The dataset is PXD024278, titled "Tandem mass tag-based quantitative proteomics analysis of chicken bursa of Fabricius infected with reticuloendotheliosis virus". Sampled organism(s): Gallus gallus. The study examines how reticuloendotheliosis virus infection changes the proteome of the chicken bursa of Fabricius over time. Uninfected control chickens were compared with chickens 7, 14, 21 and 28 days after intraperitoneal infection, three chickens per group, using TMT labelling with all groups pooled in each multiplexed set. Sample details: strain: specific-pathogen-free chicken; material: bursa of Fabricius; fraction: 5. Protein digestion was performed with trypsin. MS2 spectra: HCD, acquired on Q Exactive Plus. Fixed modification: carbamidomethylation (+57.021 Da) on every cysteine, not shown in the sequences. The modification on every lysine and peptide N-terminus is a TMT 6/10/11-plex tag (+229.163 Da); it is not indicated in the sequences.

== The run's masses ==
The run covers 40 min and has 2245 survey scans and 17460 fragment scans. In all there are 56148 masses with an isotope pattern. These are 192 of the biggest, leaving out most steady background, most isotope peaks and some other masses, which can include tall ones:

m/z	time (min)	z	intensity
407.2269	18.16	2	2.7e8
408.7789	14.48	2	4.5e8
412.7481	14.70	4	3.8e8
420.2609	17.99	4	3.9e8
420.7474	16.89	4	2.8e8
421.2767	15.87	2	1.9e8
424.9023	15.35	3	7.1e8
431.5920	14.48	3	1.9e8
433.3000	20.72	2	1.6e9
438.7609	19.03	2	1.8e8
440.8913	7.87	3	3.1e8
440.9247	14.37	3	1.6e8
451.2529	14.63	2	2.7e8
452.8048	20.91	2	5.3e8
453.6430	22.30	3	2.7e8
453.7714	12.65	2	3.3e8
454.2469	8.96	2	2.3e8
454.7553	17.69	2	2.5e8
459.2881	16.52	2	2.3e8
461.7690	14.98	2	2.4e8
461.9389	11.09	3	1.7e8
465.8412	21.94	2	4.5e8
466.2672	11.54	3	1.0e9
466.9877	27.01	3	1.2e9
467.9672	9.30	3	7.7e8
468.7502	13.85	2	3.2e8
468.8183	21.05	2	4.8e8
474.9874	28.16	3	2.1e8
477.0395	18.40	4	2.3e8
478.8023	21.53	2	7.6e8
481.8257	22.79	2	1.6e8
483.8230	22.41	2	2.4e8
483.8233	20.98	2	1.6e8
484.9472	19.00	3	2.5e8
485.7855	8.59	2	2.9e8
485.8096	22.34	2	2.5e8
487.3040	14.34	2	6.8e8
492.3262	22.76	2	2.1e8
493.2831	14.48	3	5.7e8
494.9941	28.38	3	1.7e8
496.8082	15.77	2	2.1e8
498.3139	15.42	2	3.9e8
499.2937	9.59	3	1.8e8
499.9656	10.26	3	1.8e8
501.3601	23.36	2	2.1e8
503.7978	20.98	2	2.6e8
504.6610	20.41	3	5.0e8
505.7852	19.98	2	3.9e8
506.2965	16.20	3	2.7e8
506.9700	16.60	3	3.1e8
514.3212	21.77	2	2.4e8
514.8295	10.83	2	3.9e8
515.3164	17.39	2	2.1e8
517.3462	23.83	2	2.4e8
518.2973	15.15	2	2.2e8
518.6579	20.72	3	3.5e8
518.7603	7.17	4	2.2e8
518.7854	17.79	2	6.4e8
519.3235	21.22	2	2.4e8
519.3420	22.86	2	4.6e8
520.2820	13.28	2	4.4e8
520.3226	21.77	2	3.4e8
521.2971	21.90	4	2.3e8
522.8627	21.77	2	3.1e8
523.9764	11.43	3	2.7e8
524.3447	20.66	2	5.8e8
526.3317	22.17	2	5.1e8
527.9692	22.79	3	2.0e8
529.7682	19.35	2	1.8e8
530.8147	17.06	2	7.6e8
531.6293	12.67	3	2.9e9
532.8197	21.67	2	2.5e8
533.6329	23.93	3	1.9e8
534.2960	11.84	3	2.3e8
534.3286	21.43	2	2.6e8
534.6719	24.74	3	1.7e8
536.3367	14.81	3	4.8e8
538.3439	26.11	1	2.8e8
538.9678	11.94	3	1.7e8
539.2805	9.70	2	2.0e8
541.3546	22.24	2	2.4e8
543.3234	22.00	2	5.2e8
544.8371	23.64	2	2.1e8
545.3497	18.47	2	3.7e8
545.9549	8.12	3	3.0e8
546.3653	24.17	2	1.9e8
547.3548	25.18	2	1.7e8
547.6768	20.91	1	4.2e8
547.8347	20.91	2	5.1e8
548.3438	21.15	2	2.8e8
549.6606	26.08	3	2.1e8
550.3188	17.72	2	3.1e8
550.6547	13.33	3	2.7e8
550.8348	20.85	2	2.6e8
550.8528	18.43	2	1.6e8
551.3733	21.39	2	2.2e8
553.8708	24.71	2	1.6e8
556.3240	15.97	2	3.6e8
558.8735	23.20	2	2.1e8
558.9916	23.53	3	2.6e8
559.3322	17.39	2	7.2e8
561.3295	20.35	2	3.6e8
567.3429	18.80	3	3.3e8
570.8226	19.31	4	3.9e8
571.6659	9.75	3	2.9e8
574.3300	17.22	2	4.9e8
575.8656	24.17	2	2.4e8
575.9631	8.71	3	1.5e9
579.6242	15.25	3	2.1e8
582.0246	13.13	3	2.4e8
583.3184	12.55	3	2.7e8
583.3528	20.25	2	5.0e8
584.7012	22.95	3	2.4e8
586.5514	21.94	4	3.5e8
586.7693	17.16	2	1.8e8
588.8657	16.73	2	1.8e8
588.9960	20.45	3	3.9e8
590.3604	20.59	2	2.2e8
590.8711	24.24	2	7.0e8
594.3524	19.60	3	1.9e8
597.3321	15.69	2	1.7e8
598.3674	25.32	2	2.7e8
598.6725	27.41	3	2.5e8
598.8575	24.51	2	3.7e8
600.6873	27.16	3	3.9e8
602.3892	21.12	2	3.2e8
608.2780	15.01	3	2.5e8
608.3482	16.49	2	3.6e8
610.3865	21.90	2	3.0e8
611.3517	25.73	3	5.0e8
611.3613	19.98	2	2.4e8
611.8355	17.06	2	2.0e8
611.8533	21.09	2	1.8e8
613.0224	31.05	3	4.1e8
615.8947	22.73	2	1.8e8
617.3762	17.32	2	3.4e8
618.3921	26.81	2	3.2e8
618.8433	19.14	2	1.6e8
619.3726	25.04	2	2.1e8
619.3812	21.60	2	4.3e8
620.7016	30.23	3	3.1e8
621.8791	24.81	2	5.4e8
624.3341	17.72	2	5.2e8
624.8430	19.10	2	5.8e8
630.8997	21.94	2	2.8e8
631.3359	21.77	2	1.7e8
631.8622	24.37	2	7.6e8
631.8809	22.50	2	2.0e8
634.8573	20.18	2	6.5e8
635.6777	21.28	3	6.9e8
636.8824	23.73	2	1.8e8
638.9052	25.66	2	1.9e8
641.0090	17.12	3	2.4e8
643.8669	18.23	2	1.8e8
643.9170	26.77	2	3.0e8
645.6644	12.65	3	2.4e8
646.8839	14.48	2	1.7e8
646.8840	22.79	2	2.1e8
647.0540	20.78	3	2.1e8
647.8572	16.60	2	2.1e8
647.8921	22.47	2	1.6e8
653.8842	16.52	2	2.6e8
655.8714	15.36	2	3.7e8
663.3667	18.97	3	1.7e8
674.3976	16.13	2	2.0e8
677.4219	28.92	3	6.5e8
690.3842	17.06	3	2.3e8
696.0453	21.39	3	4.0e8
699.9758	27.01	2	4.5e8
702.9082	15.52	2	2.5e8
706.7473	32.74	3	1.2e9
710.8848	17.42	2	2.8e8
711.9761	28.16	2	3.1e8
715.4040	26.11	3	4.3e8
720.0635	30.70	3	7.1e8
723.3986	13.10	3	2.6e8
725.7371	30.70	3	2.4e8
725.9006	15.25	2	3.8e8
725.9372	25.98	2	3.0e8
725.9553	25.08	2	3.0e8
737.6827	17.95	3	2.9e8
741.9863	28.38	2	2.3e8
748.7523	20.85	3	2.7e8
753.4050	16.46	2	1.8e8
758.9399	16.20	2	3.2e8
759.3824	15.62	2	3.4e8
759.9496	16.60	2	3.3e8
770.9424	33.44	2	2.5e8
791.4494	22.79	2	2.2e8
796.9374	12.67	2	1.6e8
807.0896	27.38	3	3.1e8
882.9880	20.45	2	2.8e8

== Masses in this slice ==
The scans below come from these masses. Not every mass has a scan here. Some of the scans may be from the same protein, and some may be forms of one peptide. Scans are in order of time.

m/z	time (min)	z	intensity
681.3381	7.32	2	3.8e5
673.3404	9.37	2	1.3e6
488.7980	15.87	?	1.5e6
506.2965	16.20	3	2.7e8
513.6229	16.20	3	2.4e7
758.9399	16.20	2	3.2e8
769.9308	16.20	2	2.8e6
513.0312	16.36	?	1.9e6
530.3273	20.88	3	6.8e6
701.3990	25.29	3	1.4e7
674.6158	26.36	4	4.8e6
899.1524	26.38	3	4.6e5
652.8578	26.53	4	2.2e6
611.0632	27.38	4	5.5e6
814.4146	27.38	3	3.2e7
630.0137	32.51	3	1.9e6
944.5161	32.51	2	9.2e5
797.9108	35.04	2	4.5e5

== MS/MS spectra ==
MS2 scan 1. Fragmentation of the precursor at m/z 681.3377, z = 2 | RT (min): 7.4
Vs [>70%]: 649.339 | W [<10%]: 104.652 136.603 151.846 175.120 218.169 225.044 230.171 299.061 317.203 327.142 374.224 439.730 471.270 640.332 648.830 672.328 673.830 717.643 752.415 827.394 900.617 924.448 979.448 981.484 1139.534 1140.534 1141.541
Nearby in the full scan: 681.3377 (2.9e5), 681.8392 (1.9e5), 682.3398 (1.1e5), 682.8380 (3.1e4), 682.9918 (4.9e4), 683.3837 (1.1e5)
Top candidate: SGPPPSSGM[+15.9949]SGR
Match confidence: 0.90
Alternative assignments: none
Ion assignments:
175.120: y1
230.171: whole tag
317.203: b1
374.224: b2
649.339: precursor-CH4SO++
672.328: precursor-H2O++
752.415: b6
924.448: y10-CH4SO

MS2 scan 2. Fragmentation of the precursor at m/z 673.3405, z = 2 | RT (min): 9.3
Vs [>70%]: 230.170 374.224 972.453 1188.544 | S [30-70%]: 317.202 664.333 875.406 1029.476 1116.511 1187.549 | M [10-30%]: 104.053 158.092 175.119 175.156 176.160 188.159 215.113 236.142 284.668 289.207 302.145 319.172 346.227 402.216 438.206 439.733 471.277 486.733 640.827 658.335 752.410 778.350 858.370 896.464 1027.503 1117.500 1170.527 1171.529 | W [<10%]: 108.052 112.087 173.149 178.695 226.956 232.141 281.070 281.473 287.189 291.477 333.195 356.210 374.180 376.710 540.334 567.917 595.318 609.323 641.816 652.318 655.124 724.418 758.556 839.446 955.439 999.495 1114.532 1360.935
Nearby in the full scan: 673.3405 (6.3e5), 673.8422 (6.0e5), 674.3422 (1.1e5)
Relative to scan 1, this peptide measures about 15.99 Da lighter. Recurring here: scan 1's b1, b2, b6 and y1.
Top candidate: SGPPPSSGMSGR
Match confidence: 0.99
Alternative assignments: none
Ion assignments:
104.053: imm. M
112.087: imm. R-NH3
158.092: y1-NH3
175.119: y1
215.113: y2-NH3
230.170: whole tag
232.141: y2
289.207: a1
302.145: y3-NH3
317.202: b1
319.172: y3
346.227: a2
356.210: b2-H2O
374.224: b2
438.206: y9++
471.277: b3
486.733: y10++
664.333: precursor-H2O++
724.418: a6
752.410: b6
778.350: y8
839.446: b7
858.370: y9-NH3
875.406: y9
896.464: b8
955.439: y10-NH3
972.453: y10
1027.503: b9
1029.476: y11
1114.532: b10

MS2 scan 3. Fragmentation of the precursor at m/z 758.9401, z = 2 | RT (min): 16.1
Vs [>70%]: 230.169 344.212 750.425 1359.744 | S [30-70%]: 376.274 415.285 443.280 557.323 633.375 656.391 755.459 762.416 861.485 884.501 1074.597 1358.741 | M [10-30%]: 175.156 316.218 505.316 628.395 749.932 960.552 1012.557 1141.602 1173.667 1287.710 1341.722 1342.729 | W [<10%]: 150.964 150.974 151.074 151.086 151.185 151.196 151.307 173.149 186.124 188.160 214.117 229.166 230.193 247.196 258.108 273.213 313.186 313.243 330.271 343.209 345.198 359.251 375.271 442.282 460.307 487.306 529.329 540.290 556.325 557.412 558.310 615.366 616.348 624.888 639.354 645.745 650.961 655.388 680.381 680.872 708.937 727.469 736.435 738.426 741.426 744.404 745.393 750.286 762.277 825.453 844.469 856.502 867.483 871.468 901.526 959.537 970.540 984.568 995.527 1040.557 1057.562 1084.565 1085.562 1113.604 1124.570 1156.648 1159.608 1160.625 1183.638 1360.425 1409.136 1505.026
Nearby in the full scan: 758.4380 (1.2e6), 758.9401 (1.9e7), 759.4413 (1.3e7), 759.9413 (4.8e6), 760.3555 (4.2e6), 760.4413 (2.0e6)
Top candidate: NVNVVEQEK
Match confidence: 0.99
Alternative assignments: none
Ion assignments:
186.124: int VN-CO
214.117: int VN
230.169: whole tag
258.108: int EQ
313.186: int VNV
316.218: a1
344.212: b1
359.251: y1-NH3
376.274: y1
415.285: a2
443.280: b2
487.306: y2-H2O
505.316: y2
529.329: a3
557.323: b3
615.366: y3-H2O
616.348: y3-NH3
628.395: a4
633.375: y3
656.391: b4
738.426: b5-NH3
744.404: y4-H2O
745.393: y4-NH3
749.932: precursor-H2O++
750.425: precursor-NH3++
755.459: b5
762.416: y4
856.502: a6
861.485: y5
884.501: b6
960.552: y6
984.568: a7
995.527: b7-NH3
1012.557: b7
1057.562: y7-NH3
1074.597: y7
1113.604: a8
1124.570: b8-NH3
1141.602: b8
1173.667: y8

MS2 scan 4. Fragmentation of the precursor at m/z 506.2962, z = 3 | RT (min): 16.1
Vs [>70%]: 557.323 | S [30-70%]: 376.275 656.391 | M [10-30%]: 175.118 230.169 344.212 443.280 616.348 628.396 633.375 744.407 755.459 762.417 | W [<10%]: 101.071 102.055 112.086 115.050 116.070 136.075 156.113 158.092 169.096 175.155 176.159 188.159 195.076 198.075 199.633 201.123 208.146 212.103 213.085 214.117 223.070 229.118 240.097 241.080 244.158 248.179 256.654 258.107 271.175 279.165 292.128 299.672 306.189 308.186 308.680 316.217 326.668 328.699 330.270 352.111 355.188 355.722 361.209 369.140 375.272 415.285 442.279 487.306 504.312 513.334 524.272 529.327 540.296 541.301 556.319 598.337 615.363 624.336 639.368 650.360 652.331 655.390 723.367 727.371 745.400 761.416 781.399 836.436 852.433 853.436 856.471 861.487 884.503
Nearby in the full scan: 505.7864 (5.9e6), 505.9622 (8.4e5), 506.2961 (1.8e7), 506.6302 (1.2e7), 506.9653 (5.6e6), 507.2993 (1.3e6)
The same neutral mass as scan 3, at another charge and at about the same time. Shared peaks include that scan's b3, b4, b5, b6, y1, y3, y4 and y5.
Top candidate: NVNVVEQEK
Match confidence: 0.99
Alternative assignments: none
Ion assignments:
101.071: imm. Q
102.055: imm. E
201.123: int VE-CO
214.117: int VN
229.118: int VE
230.169: whole tag
240.097: int EQ-H2O
244.158: y2-H2O++
258.107: int EQ
308.186: y3-H2O++
308.680: y3-NH3++
316.217: a1
344.212: b1
376.275: y1
415.285: a2
443.280: b2
487.306: y2-H2O
529.327: a3
540.296: b3-NH3
557.323: b3
615.363: y3-H2O
616.348: y3-NH3
628.396: a4
633.375: y3
639.368: b4-NH3
656.391: b4
744.407: y4-H2O
755.459: b5
762.417: y4
861.487: y5
884.503: b6

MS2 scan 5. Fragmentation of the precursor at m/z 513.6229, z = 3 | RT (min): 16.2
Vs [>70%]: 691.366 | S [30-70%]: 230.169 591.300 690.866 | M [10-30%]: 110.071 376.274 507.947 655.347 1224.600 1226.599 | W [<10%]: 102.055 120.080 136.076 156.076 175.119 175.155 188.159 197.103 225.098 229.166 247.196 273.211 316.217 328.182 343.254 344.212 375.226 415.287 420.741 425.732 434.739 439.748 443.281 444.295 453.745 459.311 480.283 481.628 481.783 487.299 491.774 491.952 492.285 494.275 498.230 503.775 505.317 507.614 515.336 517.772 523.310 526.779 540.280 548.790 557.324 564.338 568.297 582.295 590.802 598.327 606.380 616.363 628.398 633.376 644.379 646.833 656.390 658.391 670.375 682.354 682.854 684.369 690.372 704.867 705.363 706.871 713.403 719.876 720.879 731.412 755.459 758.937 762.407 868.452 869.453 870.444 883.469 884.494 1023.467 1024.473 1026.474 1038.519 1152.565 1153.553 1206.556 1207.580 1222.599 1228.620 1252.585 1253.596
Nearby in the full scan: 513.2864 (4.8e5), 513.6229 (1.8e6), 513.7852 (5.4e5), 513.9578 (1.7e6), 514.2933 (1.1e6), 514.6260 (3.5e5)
Top candidate: none found

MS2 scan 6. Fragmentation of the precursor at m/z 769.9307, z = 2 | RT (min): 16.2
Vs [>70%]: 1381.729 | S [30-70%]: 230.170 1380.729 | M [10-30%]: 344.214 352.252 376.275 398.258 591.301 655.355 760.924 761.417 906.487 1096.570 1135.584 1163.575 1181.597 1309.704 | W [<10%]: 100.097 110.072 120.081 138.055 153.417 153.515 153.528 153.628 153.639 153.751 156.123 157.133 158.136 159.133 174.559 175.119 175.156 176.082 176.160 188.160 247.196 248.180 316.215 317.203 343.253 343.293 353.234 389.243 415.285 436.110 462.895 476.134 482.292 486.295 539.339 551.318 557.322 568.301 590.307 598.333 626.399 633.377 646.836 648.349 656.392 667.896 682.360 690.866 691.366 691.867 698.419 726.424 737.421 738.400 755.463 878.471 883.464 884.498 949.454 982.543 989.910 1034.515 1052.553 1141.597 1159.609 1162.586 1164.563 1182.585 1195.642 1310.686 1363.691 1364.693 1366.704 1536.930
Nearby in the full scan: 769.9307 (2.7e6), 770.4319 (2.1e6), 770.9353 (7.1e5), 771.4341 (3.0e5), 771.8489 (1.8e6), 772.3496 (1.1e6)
Against scan 4, this peptide measures about 21.98 Da heavier. Shared peaks include scan 4's b1, b3, b4, b5, b6 and y1. Moved by the same mass: scan 4's y3 to 655.355, y5 to 883.464.
Top candidate: NVNVVEQEK + a sodium ion in place of a proton (+21.982 Da) (site open)
Match confidence: 0.90
Alternative assignments: none
Ion assignments:
230.170: whole tag
316.215: a1
344.214: b1
376.275: y1
415.285: a2
557.322: b3
598.333: y8++
655.355: y3
656.392: b4
755.463: b5
760.924: precursor-H2O++
761.417: precursor-NH3++
883.464: y5
884.498: b6
982.543: y6
1096.570: y7
1135.584: a8
1163.575: b8
1195.642: y8

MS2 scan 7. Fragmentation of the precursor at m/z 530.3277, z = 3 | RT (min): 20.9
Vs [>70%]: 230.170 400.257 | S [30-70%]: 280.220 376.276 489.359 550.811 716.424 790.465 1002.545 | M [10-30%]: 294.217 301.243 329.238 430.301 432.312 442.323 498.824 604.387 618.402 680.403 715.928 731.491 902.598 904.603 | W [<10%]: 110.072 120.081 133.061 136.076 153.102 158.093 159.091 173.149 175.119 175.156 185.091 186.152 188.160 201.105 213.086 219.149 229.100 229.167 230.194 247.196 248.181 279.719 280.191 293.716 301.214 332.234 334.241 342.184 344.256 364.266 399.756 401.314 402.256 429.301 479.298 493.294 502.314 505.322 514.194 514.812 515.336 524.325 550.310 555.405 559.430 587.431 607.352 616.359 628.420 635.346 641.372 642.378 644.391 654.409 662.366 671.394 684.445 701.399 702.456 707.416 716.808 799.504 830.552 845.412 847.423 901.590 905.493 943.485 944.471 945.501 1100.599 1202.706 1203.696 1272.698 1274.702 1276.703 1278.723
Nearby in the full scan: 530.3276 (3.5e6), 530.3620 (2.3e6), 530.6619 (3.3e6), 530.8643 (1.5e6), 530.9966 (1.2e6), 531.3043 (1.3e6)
Top candidate: KPDWDLK
Match confidence: 0.99
Alternative assignments: none
Ion assignments:
159.091: imm. W
230.170: whole tag
294.217: b1++
376.276: y1
400.257: b3++
489.359: y2
493.294: b4++
514.194: int PDWD
524.325: precursor-H2O+++
550.811: b5++
559.430: a1
587.431: b1
604.387: y3
607.352: b6++
790.465: y4
799.504: b3
905.493: y5
1002.545: y6

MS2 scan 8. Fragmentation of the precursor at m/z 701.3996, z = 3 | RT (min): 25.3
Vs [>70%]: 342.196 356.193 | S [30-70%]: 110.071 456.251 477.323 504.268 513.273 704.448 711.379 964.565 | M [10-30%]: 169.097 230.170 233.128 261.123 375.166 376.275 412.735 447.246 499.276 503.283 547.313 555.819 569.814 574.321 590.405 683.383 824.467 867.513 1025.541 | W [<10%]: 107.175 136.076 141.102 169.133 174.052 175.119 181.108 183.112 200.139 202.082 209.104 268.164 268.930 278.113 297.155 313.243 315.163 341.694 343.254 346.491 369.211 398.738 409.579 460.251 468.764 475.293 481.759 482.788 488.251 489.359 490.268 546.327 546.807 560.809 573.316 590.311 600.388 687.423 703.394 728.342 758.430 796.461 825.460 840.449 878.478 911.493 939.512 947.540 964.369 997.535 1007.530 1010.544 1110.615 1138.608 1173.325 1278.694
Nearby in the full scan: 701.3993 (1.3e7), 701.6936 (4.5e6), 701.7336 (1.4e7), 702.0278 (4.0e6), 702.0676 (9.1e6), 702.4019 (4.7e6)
Top candidate: LCAHISNIPYNITK
Match confidence: 0.99
Alternative assignments: none
Ion assignments:
110.071: imm. H
136.076: imm. Y
181.108: int AH-CO
202.082: int SN
209.104: int AH
230.170: whole tag
233.128: int PY-CO
261.123: int PY
278.113: int YN
297.155: int ISN-H2O
315.163: int ISN
343.254: b1
356.193: b4++
375.166: int PYN
376.275: y1
412.735: b5++
447.246: b6-H2O++
456.251: b6++
475.293: a2
477.323: y2
482.788: y6++
488.251: int NIPY
503.283: b2
504.268: b7-H2O++
513.273: b7++
546.327: a3
560.809: b8-H2O++
569.814: b8++
574.321: b3
590.405: y3
683.383: a4
687.423: y4-NH3
704.448: y4
711.379: b4
824.467: b5
867.513: y5
911.493: b6
947.540: y6-NH3
964.565: y6
1007.530: b7-H2O
1025.541: b7

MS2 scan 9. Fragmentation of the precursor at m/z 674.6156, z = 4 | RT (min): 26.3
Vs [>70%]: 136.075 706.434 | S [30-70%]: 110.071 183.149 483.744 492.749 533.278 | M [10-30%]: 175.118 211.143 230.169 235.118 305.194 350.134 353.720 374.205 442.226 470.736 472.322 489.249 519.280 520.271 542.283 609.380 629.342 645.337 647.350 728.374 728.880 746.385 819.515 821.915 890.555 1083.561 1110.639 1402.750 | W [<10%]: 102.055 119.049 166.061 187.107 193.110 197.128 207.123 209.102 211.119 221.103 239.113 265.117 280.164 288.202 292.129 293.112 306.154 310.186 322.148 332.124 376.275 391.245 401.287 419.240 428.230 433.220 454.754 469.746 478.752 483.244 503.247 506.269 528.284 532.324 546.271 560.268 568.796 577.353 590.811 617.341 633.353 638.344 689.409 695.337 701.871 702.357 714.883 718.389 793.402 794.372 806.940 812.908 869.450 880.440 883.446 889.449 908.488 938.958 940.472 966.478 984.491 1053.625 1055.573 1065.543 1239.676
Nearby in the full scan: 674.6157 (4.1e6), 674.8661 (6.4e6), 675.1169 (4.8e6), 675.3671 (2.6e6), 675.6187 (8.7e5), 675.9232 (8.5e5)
Top candidate: SGDGVTHTVPIYEGYALPHAILR
Match confidence: 0.99
Alternative assignments: none
Ion assignments:
102.055: imm. E
110.071: imm. H
136.075: imm. Y
175.118: y1
183.149: int PI-CO
197.128: int VP
207.123: int PH-CO
209.102: int HA
211.119: int TH-CO
211.143: int PI
221.103: int TH-H2O
230.169: whole tag
235.118: int PH
239.113: int TH
265.117: int YE-CO
288.202: y2
292.129: int GYA
293.112: int YE
305.194: y5++
306.154: int PHA
332.124: int YEG-H2O
350.134: int YEG
353.720: y6++
374.205: int PIY
401.287: y3
419.240: int ALPH
433.220: b7-H2O++
442.226: b7++
472.322: y4
483.744: b8-H2O++
489.249: b3
492.749: b8++
503.247: int PIYE
532.324: int PHAIL
533.278: b9-H2O++
542.283: b9++
546.271: b4
560.268: int PIYEG
590.811: b10++
609.380: y5
617.341: a5
638.344: b11-H2O++
645.337: b5
647.350: b11++
689.409: y6-NH3
701.871: y12++
706.434: y6
718.389: a6
728.374: b6-H2O
728.880: b12++
746.385: b6
793.402: b13++
806.940: y14++
812.908: b14-H2O++
819.515: y7
821.915: b14++
883.446: b7
890.555: y8
938.958: b16++
966.478: b8-H2O
984.491: b8
1053.625: y9
1065.543: b9-H2O
1083.561: b9
1110.639: y10
1239.676: y11
1402.750: y12

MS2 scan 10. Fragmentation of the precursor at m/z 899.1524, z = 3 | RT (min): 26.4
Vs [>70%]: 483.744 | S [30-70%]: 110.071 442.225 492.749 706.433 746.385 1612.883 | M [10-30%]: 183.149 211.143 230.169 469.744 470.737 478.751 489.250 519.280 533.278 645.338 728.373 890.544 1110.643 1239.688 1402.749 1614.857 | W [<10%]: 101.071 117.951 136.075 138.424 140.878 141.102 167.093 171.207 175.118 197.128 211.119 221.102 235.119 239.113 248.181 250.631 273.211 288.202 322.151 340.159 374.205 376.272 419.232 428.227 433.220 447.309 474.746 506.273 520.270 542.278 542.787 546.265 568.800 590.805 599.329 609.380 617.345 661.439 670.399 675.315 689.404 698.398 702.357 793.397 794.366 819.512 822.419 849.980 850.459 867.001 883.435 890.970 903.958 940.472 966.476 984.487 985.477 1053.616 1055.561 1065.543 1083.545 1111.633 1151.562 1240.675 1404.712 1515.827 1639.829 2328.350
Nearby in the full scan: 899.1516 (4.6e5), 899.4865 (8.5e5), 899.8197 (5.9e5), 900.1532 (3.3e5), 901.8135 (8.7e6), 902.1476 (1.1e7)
The same neutral mass as scan 9, at another charge and at about the same time. Recurring here: that scan's y5, y6, y7, y8, y9, y10, y11 and y12.
Top candidate: SGDGVTHTVPIYEGYALPHAILR
Match confidence: 0.99
Alternative assignments: none
Ion assignments:
110.071: imm. H
136.075: imm. Y
175.118: y1
183.149: int PI-CO
197.128: int VP
211.119: int TH-CO
211.143: int PI
221.102: int TH-H2O
230.169: whole tag
235.119: int PH
239.113: int TH
288.202: y2
322.151: int THT-H2O
340.159: int THT
374.205: int PIY
433.220: b7-H2O++
442.225: b7++
483.744: b8-H2O++
489.250: b3
492.749: b8++
533.278: b9-H2O++
542.278: b9++
546.265: b4
590.805: b10++
609.380: y5
617.345: a5
645.338: b5
689.404: y6-NH3
706.433: y6
728.373: b6-H2O
746.385: b6
793.397: b13++
819.512: y7
883.435: b7
890.544: y8
966.476: b8-H2O
984.487: b8
1053.616: y9
1055.561: a9
1065.543: b9-H2O
1083.545: b9
1110.643: y10
1239.688: y11
1402.749: y12
1515.827: y13
1612.883: y14

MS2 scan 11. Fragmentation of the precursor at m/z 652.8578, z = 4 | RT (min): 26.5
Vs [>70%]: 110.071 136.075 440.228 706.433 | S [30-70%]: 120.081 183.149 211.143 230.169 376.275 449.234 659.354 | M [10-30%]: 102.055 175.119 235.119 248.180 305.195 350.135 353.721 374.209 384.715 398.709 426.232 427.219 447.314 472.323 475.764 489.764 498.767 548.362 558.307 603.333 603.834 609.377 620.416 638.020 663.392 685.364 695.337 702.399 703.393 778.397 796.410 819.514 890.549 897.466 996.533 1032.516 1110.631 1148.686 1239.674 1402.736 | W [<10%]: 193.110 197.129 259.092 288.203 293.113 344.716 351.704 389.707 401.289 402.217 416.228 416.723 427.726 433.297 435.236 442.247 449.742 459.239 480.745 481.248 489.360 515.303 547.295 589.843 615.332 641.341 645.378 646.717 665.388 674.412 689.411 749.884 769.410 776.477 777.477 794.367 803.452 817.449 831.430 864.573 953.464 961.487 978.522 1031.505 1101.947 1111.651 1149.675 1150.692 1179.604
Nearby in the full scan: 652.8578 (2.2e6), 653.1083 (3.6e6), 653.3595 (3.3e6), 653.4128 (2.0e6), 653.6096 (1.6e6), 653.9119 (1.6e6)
Relative to scan 9, this peptide measures about 87.03 Da lighter. Recurring here: that scan's y5++, y6, y6++, y7, y8, y10, y11 and y12. Shifted by that mass: that scan's b3 to 402.217 (b2 here), b4 to 459.239 (b3 here), b5 to 558.307 (b4 here), b6 to 659.354 (b5 here), b7 to 796.410 (b6 here).
Top candidate: GDGVTHTVPIYEGYALPHAILR
Match confidence: 0.99
Alternative assignments: none
Ion assignments:
102.055: imm. E
110.071: imm. H
136.075: imm. Y
175.119: y1
183.149: int PI-CO
197.129: int VP
211.143: int PI
230.169: whole tag
235.119: int PH
288.203: y2
293.113: int YE
305.195: y5++
350.135: int YEG
353.721: y6++
374.209: int PIY
389.707: b6-H2O++
398.709: b6++
401.289: y3
402.217: b2
435.236: int HTVP
440.228: b7-H2O++
449.234: b7++
459.239: b3
472.323: y4
489.764: b8-H2O++
498.767: b8++
547.295: b9++
558.307: b4
603.834: b10++
609.377: y5
641.341: b5-H2O
659.354: b5
685.364: b11++
689.411: y6-NH3
706.433: y6
749.884: b12++
778.397: b13++
796.410: b6
819.514: y7
890.549: y8
897.466: b7
978.522: b8-H2O
996.533: b8
1110.631: y10
1239.674: y11
1402.736: y12

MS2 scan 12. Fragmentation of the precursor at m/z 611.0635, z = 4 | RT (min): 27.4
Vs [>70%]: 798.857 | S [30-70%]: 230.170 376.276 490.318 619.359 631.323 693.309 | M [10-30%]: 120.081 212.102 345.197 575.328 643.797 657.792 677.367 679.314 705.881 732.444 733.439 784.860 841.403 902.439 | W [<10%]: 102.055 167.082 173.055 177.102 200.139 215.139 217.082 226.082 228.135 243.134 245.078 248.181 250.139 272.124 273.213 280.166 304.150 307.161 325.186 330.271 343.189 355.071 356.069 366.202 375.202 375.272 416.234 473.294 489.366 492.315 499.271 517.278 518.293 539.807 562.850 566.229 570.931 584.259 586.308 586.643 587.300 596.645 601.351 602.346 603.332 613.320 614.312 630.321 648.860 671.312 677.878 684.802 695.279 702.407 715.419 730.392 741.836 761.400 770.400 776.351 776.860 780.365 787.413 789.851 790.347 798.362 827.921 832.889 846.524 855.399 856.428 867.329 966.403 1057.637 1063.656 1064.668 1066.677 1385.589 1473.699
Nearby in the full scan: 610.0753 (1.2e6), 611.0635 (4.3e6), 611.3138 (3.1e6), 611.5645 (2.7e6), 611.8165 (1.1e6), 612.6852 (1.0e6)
Top candidate: no peptide assigned

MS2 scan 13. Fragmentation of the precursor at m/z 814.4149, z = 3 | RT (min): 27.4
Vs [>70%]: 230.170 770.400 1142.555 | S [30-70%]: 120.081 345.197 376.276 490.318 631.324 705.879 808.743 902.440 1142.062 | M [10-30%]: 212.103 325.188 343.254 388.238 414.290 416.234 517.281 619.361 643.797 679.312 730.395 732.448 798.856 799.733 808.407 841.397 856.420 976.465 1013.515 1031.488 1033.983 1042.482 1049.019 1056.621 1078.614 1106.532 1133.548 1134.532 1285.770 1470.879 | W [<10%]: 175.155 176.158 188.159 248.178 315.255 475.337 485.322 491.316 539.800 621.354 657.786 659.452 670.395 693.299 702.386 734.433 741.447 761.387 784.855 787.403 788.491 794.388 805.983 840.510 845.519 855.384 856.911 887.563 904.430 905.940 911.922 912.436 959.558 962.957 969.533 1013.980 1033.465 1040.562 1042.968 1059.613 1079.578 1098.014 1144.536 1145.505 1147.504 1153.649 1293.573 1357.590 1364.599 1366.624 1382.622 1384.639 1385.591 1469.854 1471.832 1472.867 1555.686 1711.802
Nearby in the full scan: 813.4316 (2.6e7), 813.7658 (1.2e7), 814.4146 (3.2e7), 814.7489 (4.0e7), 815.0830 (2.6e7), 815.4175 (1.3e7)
Top candidate: no peptide assigned

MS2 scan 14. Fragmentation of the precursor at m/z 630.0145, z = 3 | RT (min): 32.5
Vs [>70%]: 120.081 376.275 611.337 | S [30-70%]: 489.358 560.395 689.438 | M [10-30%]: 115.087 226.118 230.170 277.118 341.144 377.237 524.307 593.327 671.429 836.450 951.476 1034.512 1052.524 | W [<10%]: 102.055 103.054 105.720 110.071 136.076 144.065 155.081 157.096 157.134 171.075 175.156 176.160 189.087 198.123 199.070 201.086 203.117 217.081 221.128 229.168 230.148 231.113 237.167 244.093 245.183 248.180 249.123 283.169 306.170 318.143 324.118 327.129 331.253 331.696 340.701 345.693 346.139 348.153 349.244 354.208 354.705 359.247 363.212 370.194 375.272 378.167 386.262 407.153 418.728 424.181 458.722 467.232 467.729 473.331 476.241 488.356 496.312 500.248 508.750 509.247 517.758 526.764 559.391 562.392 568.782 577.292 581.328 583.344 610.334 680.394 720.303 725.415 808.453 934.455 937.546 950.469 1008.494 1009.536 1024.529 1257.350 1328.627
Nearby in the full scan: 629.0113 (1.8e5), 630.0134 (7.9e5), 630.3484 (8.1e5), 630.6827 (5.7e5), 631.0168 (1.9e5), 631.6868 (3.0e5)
Top candidate: FFSPQDTFEALK
Match confidence: 0.99
Alternative assignments: none
Ion assignments:
102.055: imm. E
120.081: imm. F
189.087: int DT-CO
198.123: int PQ-CO
199.070: int DT-H2O
201.086: int EA
217.081: int DT
221.128: int TF-CO
226.118: int PQ
230.170: whole tag
231.113: int TF-H2O
244.093: int QD
245.183: y2++
249.123: int TF
277.118: int FE
341.144: int PQD
348.153: int FEA
349.244: a1
359.247: y1-NH3
376.275: y1
377.237: b1
378.167: int TFE
489.358: y2
496.312: a2
524.307: b2
560.395: y3
583.344: a3
593.327: b3-H2O
611.337: b3
671.429: y4-H2O
689.438: y4
808.453: a5
836.450: b5
934.455: b6-NH3
937.546: y6
951.476: b6
1024.529: a7
1034.512: b7-H2O
1052.524: b7
1328.627: b9

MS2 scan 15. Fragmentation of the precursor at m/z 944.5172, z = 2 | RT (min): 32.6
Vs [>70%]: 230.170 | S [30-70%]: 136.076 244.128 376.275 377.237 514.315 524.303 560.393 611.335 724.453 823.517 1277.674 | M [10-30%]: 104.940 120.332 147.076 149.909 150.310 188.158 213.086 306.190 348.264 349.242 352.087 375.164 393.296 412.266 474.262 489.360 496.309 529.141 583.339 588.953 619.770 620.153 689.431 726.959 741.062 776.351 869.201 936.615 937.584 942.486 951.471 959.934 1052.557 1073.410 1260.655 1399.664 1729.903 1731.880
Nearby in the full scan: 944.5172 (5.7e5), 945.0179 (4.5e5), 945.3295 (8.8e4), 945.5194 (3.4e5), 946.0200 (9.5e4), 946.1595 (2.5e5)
The same neutral mass as scan 14, in a different charge state and at about the same time. Recurring here: that scan's b1, b2, b3, b6, y1, y2, y3 and y4.
Top candidate: FFSPQDTFEALK
Match confidence: 0.99
Alternative assignments: none
Ion assignments:
230.170: whole tag
349.242: a1
376.275: y1
377.237: b1
489.360: y2
496.309: a2
524.303: b2
560.393: y3
583.339: a3
611.335: b3
689.431: y4
951.471: b6
1260.655: y9-NH3
1277.674: y9
1399.664: b10

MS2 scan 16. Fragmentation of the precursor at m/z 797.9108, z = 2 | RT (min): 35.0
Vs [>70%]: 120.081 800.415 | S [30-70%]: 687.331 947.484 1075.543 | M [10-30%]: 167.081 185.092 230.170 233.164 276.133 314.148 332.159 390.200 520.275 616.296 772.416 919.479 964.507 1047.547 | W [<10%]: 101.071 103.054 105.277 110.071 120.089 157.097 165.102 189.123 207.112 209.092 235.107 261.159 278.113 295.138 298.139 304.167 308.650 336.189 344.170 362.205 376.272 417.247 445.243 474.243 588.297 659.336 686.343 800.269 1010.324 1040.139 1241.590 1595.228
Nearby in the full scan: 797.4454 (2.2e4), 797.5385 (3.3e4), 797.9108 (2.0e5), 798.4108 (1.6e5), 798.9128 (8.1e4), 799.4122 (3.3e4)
Top candidate: CPEALFQPSFLG
Match confidence: 0.50
Alternative assignments: CPEAIFQPSFLG (confidence 0.50)
Ion assignments, taking the likeliest candidate:
101.071: imm. Q
120.081: imm. F
157.097: int PS-CO
167.081: int PS-H2O
185.092: int PS
189.123: y2
207.112: int SF-CO
230.170: whole tag
233.164: int LF-CO
235.107: int SF
261.159: int LF
276.133: int FQ
298.139: int PEA
314.148: int PSF-H2O
332.159: int PSF
336.189: y3
362.205: a1
390.200: b1
445.243: int PSFL
520.275: y5
588.297: a3
616.296: b3
659.336: a4
687.331: b4
772.416: a5
800.415: b5
947.484: b6
1047.547: a7
1075.543: b7

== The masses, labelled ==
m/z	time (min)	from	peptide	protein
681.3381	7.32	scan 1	SGPPPSSGM[+15.9949]SGR	SWAN ribonucleoprotein (Q6XD56)
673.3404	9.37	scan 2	SGPPPSSGMSGR	SWAN ribonucleoprotein (Q6XD56)
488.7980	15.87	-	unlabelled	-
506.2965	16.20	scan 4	NVNVVEQEK	ENO1
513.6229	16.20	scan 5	unlabelled	-
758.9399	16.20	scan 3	NVNVVEQEK	ENO1
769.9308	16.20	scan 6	NVNVVEQEK with a sodium ion in place of a proton (+21.982 Da) (unlocalised)	ENO1
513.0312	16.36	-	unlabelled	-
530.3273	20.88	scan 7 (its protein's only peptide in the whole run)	KPDWDLK	CCDC12 (rests on one peptide)
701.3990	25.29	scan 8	LCAHISNIPYNITK	SWAN ribonucleoprotein (Q6XD56)
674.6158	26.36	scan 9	SGDGVTHTVPIYEGYALPHAILR	ACTB (or a close relative)
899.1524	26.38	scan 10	SGDGVTHTVPIYEGYALPHAILR	ACTB (or a close relative)
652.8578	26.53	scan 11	GDGVTHTVPIYEGYALPHAILR	ACTB (or a close relative)
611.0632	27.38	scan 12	unlabelled	-
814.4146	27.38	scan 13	unlabelled	-
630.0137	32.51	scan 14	FFSPQDTFEALK	SWAN ribonucleoprotein (Q6XD56)
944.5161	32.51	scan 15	FFSPQDTFEALK	SWAN ribonucleoprotein (Q6XD56)
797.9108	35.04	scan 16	CPEALFQPSFLG (I or L uncertain)	ACTB (or a close relative)

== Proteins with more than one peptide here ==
- Scans 1, 2, 8, 14 and 15: 3 peptides of SWAN ribonucleoprotein (Q6XD56). These scans cover residues 105-116, 350-361 and 545-558 of its 887 residues.
- Scans 9, 10, 11 and 16: 3 peptides of Actin, cytoplasmic 1 (ACTB, P60706). These scans cover residues 155-177 and 257-268 of its 375 residues. Each could also come from a close relative.